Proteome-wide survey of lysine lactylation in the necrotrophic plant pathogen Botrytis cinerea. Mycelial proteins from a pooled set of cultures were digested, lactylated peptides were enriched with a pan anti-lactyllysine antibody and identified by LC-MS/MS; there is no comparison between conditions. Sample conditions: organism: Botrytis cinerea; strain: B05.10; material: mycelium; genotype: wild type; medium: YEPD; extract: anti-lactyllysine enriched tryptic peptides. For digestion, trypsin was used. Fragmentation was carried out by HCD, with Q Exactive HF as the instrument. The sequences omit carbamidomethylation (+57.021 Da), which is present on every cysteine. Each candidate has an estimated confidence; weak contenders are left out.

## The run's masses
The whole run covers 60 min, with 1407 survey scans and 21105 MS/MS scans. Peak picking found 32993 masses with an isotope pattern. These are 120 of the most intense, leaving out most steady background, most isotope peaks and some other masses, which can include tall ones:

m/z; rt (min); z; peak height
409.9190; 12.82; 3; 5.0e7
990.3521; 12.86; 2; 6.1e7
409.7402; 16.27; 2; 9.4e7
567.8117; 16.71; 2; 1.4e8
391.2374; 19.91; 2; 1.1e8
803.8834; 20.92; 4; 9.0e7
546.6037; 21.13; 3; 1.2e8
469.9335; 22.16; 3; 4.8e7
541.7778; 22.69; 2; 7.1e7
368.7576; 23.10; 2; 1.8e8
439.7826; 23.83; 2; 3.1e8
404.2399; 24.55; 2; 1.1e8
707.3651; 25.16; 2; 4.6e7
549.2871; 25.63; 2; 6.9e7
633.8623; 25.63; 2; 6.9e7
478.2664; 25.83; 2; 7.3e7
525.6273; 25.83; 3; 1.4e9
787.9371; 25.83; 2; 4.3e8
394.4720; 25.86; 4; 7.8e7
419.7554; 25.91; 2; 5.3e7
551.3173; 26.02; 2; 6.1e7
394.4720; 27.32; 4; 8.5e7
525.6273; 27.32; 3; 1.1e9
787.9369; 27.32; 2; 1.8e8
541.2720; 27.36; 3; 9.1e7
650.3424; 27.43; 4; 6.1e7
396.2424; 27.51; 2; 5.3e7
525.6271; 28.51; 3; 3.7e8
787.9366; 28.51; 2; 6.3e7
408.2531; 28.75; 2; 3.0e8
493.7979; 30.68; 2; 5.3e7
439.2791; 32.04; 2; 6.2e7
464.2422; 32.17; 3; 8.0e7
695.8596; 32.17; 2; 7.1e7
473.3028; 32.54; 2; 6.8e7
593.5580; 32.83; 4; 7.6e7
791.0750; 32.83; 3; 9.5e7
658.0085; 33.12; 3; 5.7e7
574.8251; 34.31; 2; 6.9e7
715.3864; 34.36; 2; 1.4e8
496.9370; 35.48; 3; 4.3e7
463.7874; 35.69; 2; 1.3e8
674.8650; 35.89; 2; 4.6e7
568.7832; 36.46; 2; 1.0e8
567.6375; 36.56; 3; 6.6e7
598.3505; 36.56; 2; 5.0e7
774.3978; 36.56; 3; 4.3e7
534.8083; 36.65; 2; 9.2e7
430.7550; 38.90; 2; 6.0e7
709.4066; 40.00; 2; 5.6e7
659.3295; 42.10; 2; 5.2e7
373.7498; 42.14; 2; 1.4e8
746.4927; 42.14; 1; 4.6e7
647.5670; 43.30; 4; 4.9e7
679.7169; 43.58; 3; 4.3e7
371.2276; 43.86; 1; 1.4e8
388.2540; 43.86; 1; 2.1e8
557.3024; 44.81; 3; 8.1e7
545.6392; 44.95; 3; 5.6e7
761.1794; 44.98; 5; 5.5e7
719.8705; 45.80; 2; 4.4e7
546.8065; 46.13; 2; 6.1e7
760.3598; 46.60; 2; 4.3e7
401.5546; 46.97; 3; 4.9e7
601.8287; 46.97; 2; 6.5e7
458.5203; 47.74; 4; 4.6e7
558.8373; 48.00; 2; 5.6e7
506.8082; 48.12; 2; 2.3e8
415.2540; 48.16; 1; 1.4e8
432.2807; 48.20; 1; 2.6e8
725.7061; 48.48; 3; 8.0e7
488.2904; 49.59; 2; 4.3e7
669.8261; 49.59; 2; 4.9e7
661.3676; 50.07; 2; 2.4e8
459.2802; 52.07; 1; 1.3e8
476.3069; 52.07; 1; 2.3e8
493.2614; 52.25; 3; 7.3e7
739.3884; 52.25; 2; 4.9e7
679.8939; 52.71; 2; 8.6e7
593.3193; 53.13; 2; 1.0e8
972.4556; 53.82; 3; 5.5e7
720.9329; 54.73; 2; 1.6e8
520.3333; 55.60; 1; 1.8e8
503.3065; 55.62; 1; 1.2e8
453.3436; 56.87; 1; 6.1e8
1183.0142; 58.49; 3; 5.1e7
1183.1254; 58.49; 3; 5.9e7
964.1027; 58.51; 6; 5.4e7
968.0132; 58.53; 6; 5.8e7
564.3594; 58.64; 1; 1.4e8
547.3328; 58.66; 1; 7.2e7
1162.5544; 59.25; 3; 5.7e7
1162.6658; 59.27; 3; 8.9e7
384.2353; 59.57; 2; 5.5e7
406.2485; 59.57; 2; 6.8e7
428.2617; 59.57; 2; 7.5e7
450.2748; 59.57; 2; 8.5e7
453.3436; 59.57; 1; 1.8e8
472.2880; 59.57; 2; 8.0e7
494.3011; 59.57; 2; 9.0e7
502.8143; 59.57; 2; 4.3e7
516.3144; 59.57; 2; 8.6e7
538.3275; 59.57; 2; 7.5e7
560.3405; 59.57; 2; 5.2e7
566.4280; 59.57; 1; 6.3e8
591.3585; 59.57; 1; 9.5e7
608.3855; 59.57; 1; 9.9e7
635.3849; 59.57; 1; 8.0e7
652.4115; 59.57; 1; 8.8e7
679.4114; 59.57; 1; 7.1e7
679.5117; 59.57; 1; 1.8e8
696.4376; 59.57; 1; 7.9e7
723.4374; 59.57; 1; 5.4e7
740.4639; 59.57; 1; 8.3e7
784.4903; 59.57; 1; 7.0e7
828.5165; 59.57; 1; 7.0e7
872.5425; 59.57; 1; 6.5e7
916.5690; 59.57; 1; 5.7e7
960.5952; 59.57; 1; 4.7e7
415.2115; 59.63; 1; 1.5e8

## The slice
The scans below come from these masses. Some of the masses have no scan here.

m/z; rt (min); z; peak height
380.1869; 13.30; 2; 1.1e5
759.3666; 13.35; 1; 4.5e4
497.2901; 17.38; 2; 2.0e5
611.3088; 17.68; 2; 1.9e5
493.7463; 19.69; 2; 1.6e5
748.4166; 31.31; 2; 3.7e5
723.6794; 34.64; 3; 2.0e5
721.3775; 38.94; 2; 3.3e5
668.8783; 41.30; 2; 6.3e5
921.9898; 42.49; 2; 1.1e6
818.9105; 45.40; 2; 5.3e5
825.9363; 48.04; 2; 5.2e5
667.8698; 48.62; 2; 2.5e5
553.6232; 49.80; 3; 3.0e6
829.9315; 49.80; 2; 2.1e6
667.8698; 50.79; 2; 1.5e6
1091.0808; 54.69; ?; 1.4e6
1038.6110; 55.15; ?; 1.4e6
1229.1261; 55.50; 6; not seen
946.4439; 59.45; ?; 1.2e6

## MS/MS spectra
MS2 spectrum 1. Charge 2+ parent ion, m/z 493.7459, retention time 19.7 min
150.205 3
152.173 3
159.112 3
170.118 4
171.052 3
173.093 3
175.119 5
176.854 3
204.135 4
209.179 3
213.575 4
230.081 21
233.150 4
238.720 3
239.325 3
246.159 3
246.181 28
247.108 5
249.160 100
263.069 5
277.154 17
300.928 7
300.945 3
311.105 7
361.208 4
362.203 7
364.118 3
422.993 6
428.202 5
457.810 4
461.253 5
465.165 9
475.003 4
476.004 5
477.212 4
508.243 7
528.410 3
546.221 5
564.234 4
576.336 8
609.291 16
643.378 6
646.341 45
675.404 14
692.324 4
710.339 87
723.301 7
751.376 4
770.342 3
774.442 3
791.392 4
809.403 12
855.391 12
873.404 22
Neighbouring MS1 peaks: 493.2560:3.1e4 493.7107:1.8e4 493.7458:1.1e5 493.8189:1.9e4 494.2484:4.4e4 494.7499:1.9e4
Annotation: 246.181 = y2 +VK, 361.208 = y3 +D, 508.243 = y4 +M(+15.99), 609.291 = y5 +T, 710.339 = y6 +T, 873.404 = y7 +Y, 277.154 = b2 +LY, 646.341 = y6-CH4SO, 692.324 = y6-H2O, 809.403 = y7-CH4SO, 855.391 = y7-H2O, 428.202 = y7-H2O 2+, 723.301 = b6-H2O, 249.160 = a2, 263.069 = int. M(+15.99)D, 364.118 = int. TM(+15.99)D, 465.165 = int. TTM(+15.99)D
Sequence: LYTTM(+15.99)DVK
Confidence in the match: fairly high
Alternatives: none in contention

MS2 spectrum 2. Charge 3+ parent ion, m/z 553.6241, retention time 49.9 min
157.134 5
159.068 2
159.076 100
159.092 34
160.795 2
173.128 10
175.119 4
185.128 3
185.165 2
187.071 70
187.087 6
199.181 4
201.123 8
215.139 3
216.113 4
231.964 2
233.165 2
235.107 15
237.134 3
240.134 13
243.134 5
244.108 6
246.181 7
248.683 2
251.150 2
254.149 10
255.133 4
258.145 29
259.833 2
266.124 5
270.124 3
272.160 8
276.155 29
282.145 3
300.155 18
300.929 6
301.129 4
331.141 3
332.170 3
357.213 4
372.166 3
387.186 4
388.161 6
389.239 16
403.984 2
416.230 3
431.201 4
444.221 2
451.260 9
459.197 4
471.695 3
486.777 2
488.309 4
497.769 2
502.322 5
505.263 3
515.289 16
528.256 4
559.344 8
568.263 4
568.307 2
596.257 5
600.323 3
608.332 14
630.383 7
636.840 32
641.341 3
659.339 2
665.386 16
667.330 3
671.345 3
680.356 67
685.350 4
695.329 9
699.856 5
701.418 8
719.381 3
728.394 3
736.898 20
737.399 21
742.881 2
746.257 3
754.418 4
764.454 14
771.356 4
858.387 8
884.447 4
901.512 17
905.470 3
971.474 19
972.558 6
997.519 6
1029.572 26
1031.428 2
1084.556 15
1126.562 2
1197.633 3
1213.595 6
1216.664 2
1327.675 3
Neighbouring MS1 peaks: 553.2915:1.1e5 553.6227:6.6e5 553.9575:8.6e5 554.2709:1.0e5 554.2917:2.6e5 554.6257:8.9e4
Annotation: 276.155 = y2 +EK, 389.239 = y3 +I, 502.322 = y4 +I, 665.386 = y5 +Y, 764.454 = y6 +V, 901.512 = y7 +H, 451.260 = y7 2+, 972.558 = y8 +A, 486.777 = y8 2+, 1029.572 = y9 +G, 515.289 = y9 2+, 608.332 = y10 2+ +W, 636.840 = y11 2+ +G, 680.356 = y12 2+ +S, 736.898 = y13 2+ +L, 187.071 = b2 +DA, 300.155 = b3 +L, 387.186 = b4 +S, 258.145 = y2-H2O, 1197.633 = y10-H2O, 671.345 = y12-H2O 2+, 282.145 = b3-H2O, 159.076 = a2, 272.160 = a3, 157.134 = int. AL-CO, 173.128 = int. LS-CO, 185.128 = int. AL, 201.123 = int. LS, 215.139 = int. IE-CO, 216.113 = int. GW-CO, 237.134 = int. HV, 243.134 = int. IE, 244.108 = int. GW, 266.124 = int. GAH, 301.129 = int. GWG, 331.141 = int. SGW, 372.166 = int. GWGA, 388.161 = int. SGWG, 444.221 = int. LSGW, 159.092 = immonium W, 737.399 = y13 2+ iso1
Sequence: DALSGWGAHVYIIEK
Confidence in the match: high
Alternatives: none in contention

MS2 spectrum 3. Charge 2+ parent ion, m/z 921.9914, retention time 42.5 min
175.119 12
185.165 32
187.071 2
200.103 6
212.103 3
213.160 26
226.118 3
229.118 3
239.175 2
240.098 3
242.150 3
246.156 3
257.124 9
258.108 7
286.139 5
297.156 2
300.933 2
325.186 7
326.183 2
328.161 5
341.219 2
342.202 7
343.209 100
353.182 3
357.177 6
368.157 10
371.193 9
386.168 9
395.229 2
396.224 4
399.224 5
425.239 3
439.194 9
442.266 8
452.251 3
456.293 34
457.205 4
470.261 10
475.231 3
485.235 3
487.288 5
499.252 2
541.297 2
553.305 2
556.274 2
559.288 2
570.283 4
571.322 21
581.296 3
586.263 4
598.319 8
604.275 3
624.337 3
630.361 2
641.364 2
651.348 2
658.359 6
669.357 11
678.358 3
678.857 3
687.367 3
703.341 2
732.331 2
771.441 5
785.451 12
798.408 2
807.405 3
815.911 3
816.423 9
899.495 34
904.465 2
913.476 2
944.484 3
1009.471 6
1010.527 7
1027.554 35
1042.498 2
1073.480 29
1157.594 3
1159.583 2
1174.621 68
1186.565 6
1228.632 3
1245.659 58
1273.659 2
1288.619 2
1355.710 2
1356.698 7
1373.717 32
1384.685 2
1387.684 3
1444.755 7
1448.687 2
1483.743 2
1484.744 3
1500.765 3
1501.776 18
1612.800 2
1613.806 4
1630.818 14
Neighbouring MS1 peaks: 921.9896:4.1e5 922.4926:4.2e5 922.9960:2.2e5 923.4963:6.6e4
Annotation: 175.119 = y1 +R, 246.156 = y2 +A, 343.209 = y3 +P, 456.293 = y4 +L, 571.322 = y5 +D, 785.451 = y6 +K(+86.04), 899.495 = y7 +N, 1027.554 = y8 +Q, 1174.621 = y9 +F, 1245.659 = y10 +A, 1373.717 = y11 +Q, 687.367 = y11 2+, 1444.755 = y12 +A, 1501.776 = y13 +G, 1630.818 = y14 +E, 815.911 = y14 2+, 213.160 = b2 +LV, 342.202 = b3 +E, 399.224 = b4 +G, 470.261 = b5 +A, 598.319 = b6 +Q, 669.357 = b7 +A, 816.423 = b8 +F, 944.484 = b9 +Q, 1387.684 = b12 +NK(+86.04)D, 1500.765 = b13 +L, 326.183 = y3-NH3, 553.305 = y5-H2O, 1010.527 = y8-NH3, 1157.594 = y9-NH3, 1228.632 = y10-NH3, 1355.710 = y11-H2O, 1356.698 = y11-NH3, 678.358 = y11-H2O 2+, 1484.744 = y13-NH3, 1612.800 = y14-H2O, 1613.806 = y14-NH3, 807.405 = y14-NH3 2+, 452.251 = b5-H2O, 581.296 = b6-NH3, 651.348 = b7-H2O, 798.408 = b8-H2O, 1483.743 = b13-NH3, 185.165 = a2, 442.266 = a5, 641.364 = a7, 913.476 = p-NH3 2+, 187.071 = int. EG, 200.103 = int. AQ, 229.118 = int. VE, 240.098 = int. EGA-H2O, 257.124 = int. GAQ, 258.108 = int. EGA, 286.139 = int. VEG, 328.161 = int. GAQA, 357.177 = int. VEGA, 386.168 = int. EGAQ, 475.231 = int. QAFQ, 678.857 = y11-H2O 2+ iso1
Sequence: LVEGAQAFQNK(+86.04)DLPAR
Confidence in the match: fairly high
Alternatives: none in contention

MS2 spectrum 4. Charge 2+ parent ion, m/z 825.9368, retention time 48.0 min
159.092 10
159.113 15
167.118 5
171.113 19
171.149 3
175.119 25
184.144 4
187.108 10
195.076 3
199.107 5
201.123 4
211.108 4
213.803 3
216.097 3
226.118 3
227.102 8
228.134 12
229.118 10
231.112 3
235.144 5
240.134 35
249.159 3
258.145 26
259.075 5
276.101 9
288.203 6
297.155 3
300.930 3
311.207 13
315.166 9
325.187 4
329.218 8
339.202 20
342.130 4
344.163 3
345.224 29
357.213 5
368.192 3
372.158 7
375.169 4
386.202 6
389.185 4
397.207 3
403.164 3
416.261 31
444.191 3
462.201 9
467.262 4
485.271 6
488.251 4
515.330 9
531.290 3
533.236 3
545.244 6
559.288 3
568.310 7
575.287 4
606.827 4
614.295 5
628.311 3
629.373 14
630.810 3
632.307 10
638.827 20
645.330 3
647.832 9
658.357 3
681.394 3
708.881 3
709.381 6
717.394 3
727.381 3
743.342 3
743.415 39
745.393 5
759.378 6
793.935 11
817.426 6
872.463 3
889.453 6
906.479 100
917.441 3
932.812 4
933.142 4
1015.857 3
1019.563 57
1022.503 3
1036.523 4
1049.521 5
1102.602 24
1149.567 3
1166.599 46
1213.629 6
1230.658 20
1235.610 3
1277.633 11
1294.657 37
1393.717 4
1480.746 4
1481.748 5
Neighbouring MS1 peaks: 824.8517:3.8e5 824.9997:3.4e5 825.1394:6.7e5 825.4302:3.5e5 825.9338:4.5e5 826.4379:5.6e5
Annotation: 175.119 = y1 +R, 288.203 = y2 +L, 345.224 = y3 +G, 416.261 = y4 +A, 515.330 = y5 +V, 629.373 = y6 +N, 743.415 = y7 +N, 906.479 = y8 +Y, 1019.563 = y9 +I, 1166.599 = y10 +M(+15.99), 1294.657 = y11 +Q, 647.832 = y11 2+, 1393.717 = y12 +V, 1480.746 = y13 +S, 171.113 = b2 +VA, 258.145 = b3 +S, 357.213 = b4 +V, 485.271 = b5 +Q, 632.307 = b6 +M(+15.99), 745.393 = b7 +I, 1022.503 = b9 +YN, 1235.610 = b11 +NV, 889.453 = y8-NH3, 1102.602 = y10-CH4SO, 1149.567 = y10-NH3, 575.287 = y10-NH3 2+, 1230.658 = y11-CH4SO, 1277.633 = y11-NH3, 240.134 = b3-H2O, 339.202 = b4-H2O, 467.262 = b5-H2O, 568.310 = b6-CH4SO, 614.295 = b6-H2O, 681.394 = b7-CH4SO, 727.381 = b7-H2O, 329.218 = a4, 717.394 = a7, 793.935 = p-CH4SO 2+, 817.426 = p-NH3 2+, 159.113 = int. SV-CO, 187.108 = int. SV, 228.134 = int. VQ, 276.101 = int. QM(+15.99), 297.155 = int. SVQ-H2O, 315.166 = int. SVQ, 375.169 = int. VQM(+15.99), 386.202 = int. ASVQ, 389.185 = int. QM(+15.99)I, 462.201 = int. SVQM(+15.99), 488.251 = int. VQM(+15.99)I, 1481.748 = y13 iso1
Sequence: VASVQM(+15.99)IYNNVAGLR
Confidence in the match: high
Alternatives: none in contention

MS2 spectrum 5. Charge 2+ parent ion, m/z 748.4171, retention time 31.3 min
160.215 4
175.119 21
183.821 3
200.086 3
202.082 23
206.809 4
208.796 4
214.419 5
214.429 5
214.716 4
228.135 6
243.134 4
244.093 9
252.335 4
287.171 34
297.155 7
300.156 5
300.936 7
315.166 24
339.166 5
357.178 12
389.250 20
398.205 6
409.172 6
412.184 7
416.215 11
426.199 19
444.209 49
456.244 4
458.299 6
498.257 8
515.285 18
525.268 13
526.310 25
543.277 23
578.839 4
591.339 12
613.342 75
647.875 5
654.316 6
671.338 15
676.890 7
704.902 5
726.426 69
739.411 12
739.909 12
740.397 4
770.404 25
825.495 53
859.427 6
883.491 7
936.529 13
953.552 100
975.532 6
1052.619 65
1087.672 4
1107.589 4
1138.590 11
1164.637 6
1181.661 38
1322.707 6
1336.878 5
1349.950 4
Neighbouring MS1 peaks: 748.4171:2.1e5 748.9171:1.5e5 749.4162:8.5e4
Annotation: 175.119 = y1 +R, 389.250 = y2 +K(+86.04), 526.310 = y3 +H, 613.342 = y4 +S, 726.426 = y5 +I, 825.495 = y6 +V, 953.552 = y7 +Q, 1052.619 = y8 +V, 1181.661 = y9 +E, 591.339 = y9 2+, 647.875 = y10 2+ +L, 704.902 = y12 2+ +GG, 202.082 = b3 +SGG, 315.166 = b4 +L, 444.209 = b5 +E, 543.277 = b6 +V, 671.338 = b7 +Q, 770.404 = b8 +V, 883.491 = b9 +I, 1107.589 = b11 +SH, 936.529 = y7-NH3, 1164.637 = y9-NH3, 297.155 = b4-H2O, 426.199 = b5-H2O, 525.268 = b6-H2O, 654.316 = b7-NH3, 287.171 = a4, 416.215 = a5, 515.285 = a6, 739.411 = p-H2O 2+, 739.909 = p-NH3 2+, 228.135 = int. VQ, 243.134 = int. LE, 300.156 = int. GLE, 339.166 = int. EVQ-H2O, 357.178 = int. EVQ, 456.244 = int. EVQV
Sequence: SGGLEVQVISHK(+86.04)R
Confidence in the match: fairly high
Alternatives: none in contention

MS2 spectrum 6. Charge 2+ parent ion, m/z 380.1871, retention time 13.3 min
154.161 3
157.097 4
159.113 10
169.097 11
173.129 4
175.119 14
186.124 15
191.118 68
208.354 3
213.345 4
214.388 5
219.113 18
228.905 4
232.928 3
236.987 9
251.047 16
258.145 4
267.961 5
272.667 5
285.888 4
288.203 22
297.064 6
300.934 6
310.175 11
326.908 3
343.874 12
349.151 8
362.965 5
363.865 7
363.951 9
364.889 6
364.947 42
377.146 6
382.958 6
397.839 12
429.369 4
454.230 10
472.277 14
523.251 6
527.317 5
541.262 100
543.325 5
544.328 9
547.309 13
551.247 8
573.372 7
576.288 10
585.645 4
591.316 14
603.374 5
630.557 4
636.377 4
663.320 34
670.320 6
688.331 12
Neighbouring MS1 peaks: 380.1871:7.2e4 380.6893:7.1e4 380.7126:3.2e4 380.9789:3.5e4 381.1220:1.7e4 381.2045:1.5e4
Annotation: 310.175 = y2 +YK, 454.230 = y4 +GS, 541.262 = y5 +S, 688.331 = y6 +F, 219.113 = b2 +AF, 523.251 = y5-H2O, 670.320 = y6-H2O, 191.118 = a2
Sequence: AFSGSYK
Confidence in the match: fairly high
Alternatives: none in contention

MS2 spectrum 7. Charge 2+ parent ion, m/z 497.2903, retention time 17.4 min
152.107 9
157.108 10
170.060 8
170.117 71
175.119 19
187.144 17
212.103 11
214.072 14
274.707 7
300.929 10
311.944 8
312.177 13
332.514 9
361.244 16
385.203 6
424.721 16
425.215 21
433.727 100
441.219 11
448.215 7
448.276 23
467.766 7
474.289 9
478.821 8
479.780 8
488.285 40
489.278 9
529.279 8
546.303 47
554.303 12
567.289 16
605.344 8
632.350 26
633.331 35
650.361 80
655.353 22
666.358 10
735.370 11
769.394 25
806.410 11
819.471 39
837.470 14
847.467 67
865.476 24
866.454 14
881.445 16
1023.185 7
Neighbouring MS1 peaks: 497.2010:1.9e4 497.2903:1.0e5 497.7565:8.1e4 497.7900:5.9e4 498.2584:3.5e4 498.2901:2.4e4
Annotation: 361.244 = y2 +K(+86.04)K, 448.276 = y3 +S, 837.470 = y6 +FLE, 546.303 = b4, 633.331 = b5 +S, 847.467 = b6 +K(+86.04), 529.279 = b4-NH3, 605.344 = a5, 819.471 = a6, 488.285 = p-H2O 2+
Sequence: RFLESK(+86.04)K
Confidence in the match: fairly high
Alternatives: none in contention

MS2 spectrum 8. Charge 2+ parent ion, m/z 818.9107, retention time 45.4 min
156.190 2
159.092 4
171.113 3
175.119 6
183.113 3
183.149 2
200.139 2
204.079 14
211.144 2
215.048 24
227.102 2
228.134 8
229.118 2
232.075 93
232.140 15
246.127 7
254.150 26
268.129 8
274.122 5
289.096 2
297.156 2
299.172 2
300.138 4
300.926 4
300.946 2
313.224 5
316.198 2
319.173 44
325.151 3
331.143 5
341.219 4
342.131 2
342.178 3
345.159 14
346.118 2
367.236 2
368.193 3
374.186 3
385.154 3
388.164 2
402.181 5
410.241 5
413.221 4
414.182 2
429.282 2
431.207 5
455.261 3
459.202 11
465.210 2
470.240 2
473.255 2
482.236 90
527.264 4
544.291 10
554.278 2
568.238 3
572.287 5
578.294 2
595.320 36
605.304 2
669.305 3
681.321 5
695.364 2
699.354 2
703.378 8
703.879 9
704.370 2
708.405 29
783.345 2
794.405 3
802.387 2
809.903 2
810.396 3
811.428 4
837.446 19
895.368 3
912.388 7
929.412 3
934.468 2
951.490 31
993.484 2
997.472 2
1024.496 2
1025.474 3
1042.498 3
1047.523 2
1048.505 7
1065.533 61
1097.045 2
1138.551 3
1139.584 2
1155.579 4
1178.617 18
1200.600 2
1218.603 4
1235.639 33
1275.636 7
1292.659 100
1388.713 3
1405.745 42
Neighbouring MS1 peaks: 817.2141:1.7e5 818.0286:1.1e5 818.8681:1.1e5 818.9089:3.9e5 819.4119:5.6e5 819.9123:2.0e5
Annotation: 175.119 = y1 +R, 232.140 = y2 +G, 319.173 = y3 +S, 482.236 = y4 +Y, 595.320 = y5 +I, 708.405 = y6 +L, 837.446 = y7 +E, 951.490 = y8 +N, 1065.533 = y9 +N, 1178.617 = y10 +L, 1235.639 = y11 +G, 1292.659 = y12 +G, 1405.745 = y13 +L, 703.378 = y13 2+, 232.075 = b2 +AC, 345.159 = b3 +L, 402.181 = b4 +G, 459.202 = b5 +G, 572.287 = b6 +L, 929.412 = b9 +NNE, 1042.498 = b10 +L, 1155.579 = b11 +I, 465.210 = y4-NH3, 578.294 = y5-NH3, 934.468 = y8-NH3, 1047.523 = y9-H2O, 1048.505 = y9-NH3, 1218.603 = y11-NH3, 1275.636 = y12-NH3, 1388.713 = y13-NH3, 554.278 = b6-H2O, 669.305 = b7-NH3, 783.345 = b8-NH3, 912.388 = b9-NH3, 1024.496 = b10-H2O, 1025.474 = b10-NH3, 1138.551 = b11-NH3, 204.079 = a2, 374.186 = a4, 431.207 = a5, 544.291 = a6, 809.903 = p-H2O 2+, 810.396 = p-NH3 2+, 171.113 = int. LG, 200.139 = int. LN-CO, 228.134 = int. LN, 246.127 = int. CL-CO, 274.122 = int. CL, 331.143 = int. CLG, 341.219 = int. LGGL, 342.178 = int. LNN, 388.164 = int. CLGG, 703.879 = y13 2+ iso1
Sequence: ACLGGLNNELIYSGR
Confidence in the match: high
Alternatives: none in contention

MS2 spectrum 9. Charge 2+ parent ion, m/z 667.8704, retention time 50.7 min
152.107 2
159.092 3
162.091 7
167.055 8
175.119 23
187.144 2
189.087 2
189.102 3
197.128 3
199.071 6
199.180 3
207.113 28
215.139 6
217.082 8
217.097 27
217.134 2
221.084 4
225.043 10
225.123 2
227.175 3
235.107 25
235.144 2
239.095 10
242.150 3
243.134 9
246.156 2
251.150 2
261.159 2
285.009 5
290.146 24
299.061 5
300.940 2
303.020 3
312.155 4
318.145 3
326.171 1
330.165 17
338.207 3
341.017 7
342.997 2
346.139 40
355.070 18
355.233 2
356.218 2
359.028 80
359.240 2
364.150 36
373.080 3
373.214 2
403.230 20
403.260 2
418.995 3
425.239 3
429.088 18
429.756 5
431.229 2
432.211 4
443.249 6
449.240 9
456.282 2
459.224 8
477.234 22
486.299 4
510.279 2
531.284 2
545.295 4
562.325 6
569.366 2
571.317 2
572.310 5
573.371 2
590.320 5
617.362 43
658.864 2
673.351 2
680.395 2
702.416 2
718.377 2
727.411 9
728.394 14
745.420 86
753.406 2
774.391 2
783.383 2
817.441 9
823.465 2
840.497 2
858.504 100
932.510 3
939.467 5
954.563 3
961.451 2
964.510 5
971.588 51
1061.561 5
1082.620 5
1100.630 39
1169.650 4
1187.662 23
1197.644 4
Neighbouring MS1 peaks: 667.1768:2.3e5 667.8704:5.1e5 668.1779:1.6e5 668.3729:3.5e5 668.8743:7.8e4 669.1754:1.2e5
Annotation: 175.119 = y1 +R, 290.146 = y2 +D, 403.230 = y3 +I, 617.362 = y4 +K(+86.04), 745.420 = y5 +Q, 373.214 = y5 2+, 858.504 = y6 +L, 429.756 = y6 2+, 971.588 = y7 +L, 486.299 = y7 2+, 1100.630 = y8 +E, 1187.662 = y9 +S, 235.107 = b2 +FS, 364.150 = b3 +E, 477.234 = b4 +L, 590.320 = b5 +L, 718.377 = b6 +Q, 932.510 = b7 +K(+86.04), 727.411 = y5-H2O, 728.394 = y5-NH3, 840.497 = y6-H2O, 954.563 = y7-NH3, 1082.620 = y8-H2O, 1169.650 = y9-H2O, 217.097 = b2-H2O, 346.139 = b3-H2O, 459.224 = b4-H2O, 572.310 = b5-H2O, 207.113 = a2, 449.240 = a4, 562.325 = a5, 658.864 = p-H2O 2+, 189.087 = int. SE-CO, 199.071 = int. SE-H2O, 199.180 = int. LL-CO, 215.139 = int. EL-CO, 217.082 = int. SE, 225.123 = int. EL-H2O, 227.175 = int. LL, 242.150 = int. LQ, 243.134 = int. EL, 312.155 = int. SEL-H2O, 330.165 = int. SEL, 338.207 = int. ELL-H2O, 355.233 = int. LLQ, 356.218 = int. ELL, 443.249 = int. K(+86.04)ID, 456.282 = int. LQK(+86.04), 569.366 = int. LLQK(+86.04)
Sequence: FSELLQK(+86.04)IDR
Confidence in the match: fairly high
Alternatives: none in contention

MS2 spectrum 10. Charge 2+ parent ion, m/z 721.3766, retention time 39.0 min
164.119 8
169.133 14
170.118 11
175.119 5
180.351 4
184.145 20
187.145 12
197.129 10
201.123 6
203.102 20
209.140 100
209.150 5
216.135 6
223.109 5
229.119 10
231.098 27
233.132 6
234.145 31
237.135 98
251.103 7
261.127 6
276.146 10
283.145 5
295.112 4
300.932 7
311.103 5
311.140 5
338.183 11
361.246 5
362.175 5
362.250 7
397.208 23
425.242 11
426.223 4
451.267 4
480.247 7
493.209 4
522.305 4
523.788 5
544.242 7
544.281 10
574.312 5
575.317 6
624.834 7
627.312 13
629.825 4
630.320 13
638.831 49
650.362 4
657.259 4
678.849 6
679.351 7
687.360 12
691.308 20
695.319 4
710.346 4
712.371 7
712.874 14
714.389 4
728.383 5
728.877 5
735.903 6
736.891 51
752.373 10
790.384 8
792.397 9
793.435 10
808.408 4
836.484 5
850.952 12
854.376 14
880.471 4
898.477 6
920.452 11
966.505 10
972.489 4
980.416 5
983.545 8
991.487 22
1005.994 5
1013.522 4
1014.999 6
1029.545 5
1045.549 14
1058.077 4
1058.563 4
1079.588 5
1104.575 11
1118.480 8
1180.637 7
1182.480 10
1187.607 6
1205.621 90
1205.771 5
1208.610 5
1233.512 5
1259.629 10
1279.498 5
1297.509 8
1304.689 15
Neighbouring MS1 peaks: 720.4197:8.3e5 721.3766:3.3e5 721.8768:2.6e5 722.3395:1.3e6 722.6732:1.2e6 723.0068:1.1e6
Annotation: 234.145 = y2 +SK, 397.208 = y3 +Y, 544.281 = y4 +F, 792.397 = y6 +TF, 920.452 = y7 +Q, 991.487 = y8 +A, 1104.575 = y9 +L, 1205.621 = y10 +T, 1304.689 = y11 +V, 237.135 = b2 +HV, 338.183 = b3 +T, 451.267 = b4 +L, 522.305 = b5 +A, 650.362 = b6 +Q, 898.477 = b8 +TF, 1045.549 = b9 +F, 1208.610 = b10 +Y, 216.135 = y2-H2O, 1187.607 = y10-H2O, 880.471 = b8-H2O, 209.140 = a2, 712.371 = p-H2O 2+, 201.123 = int. VT, 223.109 = int. YS-CO, 251.103 = int. YS, 283.145 = int. FY-CO, 311.140 = int. FY
Sequence: HVTLAQTFFYSK
Confidence in the match: high
Alternatives: none in contention

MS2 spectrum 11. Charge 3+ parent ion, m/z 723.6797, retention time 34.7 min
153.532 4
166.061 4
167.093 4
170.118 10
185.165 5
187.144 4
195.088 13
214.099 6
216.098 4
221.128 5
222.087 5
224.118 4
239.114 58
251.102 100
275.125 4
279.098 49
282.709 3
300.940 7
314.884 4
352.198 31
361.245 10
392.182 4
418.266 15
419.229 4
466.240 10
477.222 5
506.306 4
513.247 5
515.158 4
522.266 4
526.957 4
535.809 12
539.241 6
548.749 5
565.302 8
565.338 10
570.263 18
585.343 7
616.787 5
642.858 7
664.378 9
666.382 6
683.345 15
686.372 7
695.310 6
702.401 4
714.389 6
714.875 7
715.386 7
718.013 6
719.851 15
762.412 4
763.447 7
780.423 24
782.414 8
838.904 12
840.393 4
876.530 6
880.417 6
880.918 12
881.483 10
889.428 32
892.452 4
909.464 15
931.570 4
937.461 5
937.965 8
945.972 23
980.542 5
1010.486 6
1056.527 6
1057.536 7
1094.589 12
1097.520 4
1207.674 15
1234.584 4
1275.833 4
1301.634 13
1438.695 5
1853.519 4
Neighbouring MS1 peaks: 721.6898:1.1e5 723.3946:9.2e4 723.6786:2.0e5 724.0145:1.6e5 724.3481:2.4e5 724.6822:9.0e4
Annotation: 361.245 = y2 +K(+86.04)K, 418.266 = y3 +G, 565.338 = y4 +F, 666.382 = y5 +T, 780.423 = y6 +N, 909.464 = y7 +E, 1056.527 = y8 +F, 1301.634 = y11 +GST, 1438.695 = y12 +H, 719.851 = y12 2+, 838.904 = y14 2+ +TH, 889.428 = y15 2+ +T, 945.972 = y16 2+ +L, 279.098 = b2 +DY, 392.182 = b3 +L, 695.310 = b12 2+, 762.412 = y6-H2O, 880.417 = y15-H2O 2+, 880.918 = y15-NH3 2+, 937.461 = y16-NH3 2+, 251.102 = a2, 167.093 = int. HG-CO, 195.088 = int. HG, 216.098 = int. NT, 239.114 = int. TH, 275.125 = int. HH, 419.229 = int. FGK(+86.04), 477.222 = int. TTHH, 937.965 = y16-NH3 2+ iso1, 1057.536 = y8 iso1
Sequence: DYLTTHHGSTFENTFGK(+86.04)K
Confidence in the match: medium
Alternatives: DYLTTHHGSTFENTFGKK(+86.04), very low
Localization is not certain.

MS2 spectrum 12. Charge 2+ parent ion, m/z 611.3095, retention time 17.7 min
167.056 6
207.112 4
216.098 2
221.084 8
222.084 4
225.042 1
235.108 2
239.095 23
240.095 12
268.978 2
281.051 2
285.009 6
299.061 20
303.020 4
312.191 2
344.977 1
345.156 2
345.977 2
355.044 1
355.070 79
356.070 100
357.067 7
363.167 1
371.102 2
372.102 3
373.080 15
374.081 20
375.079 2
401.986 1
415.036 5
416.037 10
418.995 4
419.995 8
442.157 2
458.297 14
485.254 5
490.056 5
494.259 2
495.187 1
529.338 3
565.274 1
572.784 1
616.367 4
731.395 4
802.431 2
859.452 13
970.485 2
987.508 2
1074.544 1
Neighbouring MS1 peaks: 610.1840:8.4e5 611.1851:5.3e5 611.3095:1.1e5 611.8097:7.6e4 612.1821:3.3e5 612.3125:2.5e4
Annotation: 458.297 = y3 +PK(+86.04)K, 529.338 = y4 +A, 616.367 = y5 +S, 731.395 = y6 +D, 802.431 = y7 +A, 859.452 = y8 +G, 987.508 = y9 +Q, 494.259 = y9 2+, 1074.544 = y10 +S, 235.108 = b2 +FS, 363.167 = b3 +Q, 970.485 = y9-NH3, 485.254 = y9-H2O 2+, 345.156 = b3-H2O, 207.112 = a2
Sequence: FSQGADSAPK(+86.04)K
Confidence in the match: low
Alternatives: none in contention

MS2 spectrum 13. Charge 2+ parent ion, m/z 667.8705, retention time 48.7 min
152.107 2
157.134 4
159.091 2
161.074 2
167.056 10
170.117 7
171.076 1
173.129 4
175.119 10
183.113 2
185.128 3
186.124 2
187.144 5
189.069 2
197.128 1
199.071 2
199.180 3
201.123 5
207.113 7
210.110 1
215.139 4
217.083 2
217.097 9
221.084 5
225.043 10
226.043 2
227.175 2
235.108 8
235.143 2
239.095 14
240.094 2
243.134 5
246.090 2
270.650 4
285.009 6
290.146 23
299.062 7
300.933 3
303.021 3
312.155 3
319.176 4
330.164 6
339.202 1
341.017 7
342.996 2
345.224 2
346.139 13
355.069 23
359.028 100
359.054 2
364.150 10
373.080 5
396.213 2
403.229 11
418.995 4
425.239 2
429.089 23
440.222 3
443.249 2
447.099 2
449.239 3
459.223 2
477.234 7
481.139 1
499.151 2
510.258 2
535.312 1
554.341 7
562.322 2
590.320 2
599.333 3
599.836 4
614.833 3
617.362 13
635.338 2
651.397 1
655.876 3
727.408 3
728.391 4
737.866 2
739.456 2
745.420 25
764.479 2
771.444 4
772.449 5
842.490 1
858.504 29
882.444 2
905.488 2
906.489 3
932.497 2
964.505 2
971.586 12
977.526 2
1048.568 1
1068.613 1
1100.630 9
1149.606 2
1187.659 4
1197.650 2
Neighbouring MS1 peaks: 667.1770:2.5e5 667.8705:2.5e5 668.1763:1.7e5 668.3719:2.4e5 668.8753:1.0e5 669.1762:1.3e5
The same precursor as scan 9, but 2 min earlier. Recurring here: scan 9's y2, y3, y4, y5, y6, y7, y8 and y9.
Annotation: 175.119 = y1 +R, 290.146 = y2 +D, 403.229 = y3 +I, 617.362 = y4 +K(+86.04), 745.420 = y5 +Q, 858.504 = y6 +L, 971.586 = y7 +L, 1100.630 = y8 +E, 1187.659 = y9 +S, 235.108 = b2 +FS, 364.150 = b3 +E, 477.234 = b4 +L, 590.320 = b5 +L, 727.408 = y5-H2O, 728.391 = y5-NH3, 217.097 = b2-H2O, 346.139 = b3-H2O, 459.223 = b4-H2O, 207.113 = a2, 449.239 = a4, 562.322 = a5, 312.155 = int. SEL-H2O, 330.164 = int. SEL, 443.249 = int. K(+86.04)ID
Sequence: FSELLQK(+86.04)IDR
Confidence in the match: fairly high
Alternatives: none in contention

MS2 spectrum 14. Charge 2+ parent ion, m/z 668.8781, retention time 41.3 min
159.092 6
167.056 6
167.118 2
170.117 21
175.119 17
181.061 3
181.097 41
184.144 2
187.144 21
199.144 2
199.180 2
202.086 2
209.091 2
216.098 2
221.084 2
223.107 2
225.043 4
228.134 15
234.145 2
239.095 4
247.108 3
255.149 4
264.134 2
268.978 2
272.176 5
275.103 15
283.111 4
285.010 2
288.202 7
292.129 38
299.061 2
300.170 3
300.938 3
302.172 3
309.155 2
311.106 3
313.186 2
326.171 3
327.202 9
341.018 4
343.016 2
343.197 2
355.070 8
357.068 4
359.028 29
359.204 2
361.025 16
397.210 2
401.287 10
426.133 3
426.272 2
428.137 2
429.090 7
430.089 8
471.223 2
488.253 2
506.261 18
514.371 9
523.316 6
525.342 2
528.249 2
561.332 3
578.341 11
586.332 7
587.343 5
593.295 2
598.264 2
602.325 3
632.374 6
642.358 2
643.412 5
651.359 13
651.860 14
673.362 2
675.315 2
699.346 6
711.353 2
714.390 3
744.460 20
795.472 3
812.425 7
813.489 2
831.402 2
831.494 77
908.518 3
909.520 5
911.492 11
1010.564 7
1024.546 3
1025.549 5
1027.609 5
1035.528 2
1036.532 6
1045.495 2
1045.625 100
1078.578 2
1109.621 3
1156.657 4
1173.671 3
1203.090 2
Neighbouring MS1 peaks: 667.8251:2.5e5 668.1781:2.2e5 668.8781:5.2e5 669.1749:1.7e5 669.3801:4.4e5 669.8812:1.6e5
Annotation: 175.119 = y1 +R, 288.202 = y2 +I, 401.287 = y3 +L, 514.371 = y4 +L, 643.412 = y5 +E, 744.460 = y6 +T, 831.494 = y7 +S, 1045.625 = y8 +K(+86.04), 523.316 = y8 2+, 587.343 = y9 2+ +Q, 292.129 = b2 +YQ, 506.261 = b3 +K(+86.04), 593.295 = b4 +S, 813.489 = y7-H2O, 1027.609 = y8-H2O, 1156.657 = y9-NH3, 578.341 = y9-H2O 2+, 275.103 = b2-NH3, 488.253 = b3-H2O, 264.134 = a2, 302.172 = int. K(+86.04)S, 343.197 = int. QK(+86.04)
Sequence: YQK(+86.04)STELLIR
Confidence in the match: fairly high
Alternatives: none in contention

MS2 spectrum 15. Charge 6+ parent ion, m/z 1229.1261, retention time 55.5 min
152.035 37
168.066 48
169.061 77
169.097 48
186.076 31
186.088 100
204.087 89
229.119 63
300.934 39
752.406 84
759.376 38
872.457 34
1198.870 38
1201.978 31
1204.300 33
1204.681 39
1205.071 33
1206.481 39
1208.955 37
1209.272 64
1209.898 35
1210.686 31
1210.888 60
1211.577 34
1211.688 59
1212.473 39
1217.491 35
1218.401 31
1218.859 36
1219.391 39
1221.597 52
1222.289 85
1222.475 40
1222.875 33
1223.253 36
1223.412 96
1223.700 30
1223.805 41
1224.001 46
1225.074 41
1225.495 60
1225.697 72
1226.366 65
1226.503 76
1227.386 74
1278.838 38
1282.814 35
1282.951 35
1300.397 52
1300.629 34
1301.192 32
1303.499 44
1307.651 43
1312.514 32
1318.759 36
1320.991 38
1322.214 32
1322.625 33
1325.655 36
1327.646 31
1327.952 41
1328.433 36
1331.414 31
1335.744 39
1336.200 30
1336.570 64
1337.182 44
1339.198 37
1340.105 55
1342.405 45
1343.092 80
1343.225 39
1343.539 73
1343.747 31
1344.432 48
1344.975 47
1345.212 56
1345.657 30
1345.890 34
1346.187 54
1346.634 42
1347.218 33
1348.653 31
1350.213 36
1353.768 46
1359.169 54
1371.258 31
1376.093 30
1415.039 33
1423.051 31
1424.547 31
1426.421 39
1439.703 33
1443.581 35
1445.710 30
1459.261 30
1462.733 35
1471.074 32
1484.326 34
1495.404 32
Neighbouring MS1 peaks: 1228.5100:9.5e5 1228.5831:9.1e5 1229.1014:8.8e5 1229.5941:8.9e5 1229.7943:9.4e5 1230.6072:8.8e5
Annotation: none
Sequence: unidentified

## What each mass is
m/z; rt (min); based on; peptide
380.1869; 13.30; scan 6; AFSGSYK
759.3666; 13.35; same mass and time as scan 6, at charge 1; AFSGSYK
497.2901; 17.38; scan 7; RFLESK(+86.04)K
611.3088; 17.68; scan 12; FSQGADSAPK(+86.04)K (only a guess)
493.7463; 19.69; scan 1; LYTTM(+15.99)DVK
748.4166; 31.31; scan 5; SGGLEVQVISHK(+86.04)R
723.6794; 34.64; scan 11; DYLTTHHGSTFENTFGK(+86.04)K (site uncertain)
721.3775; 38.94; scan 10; HVTLAQTFFYSK
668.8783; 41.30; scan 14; YQK(+86.04)STELLIR
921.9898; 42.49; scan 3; LVEGAQAFQNK(+86.04)DLPAR
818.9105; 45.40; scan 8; ACLGGLNNELIYSGR
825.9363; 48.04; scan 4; VASVQM(+15.99)IYNNVAGLR
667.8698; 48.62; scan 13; FSELLQK(+86.04)IDR
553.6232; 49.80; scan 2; DALSGWGAHVYIIEK
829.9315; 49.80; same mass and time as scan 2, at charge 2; DALSGWGAHVYIIEK
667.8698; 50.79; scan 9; FSELLQK(+86.04)IDR
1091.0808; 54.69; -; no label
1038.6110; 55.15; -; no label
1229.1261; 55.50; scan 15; no label
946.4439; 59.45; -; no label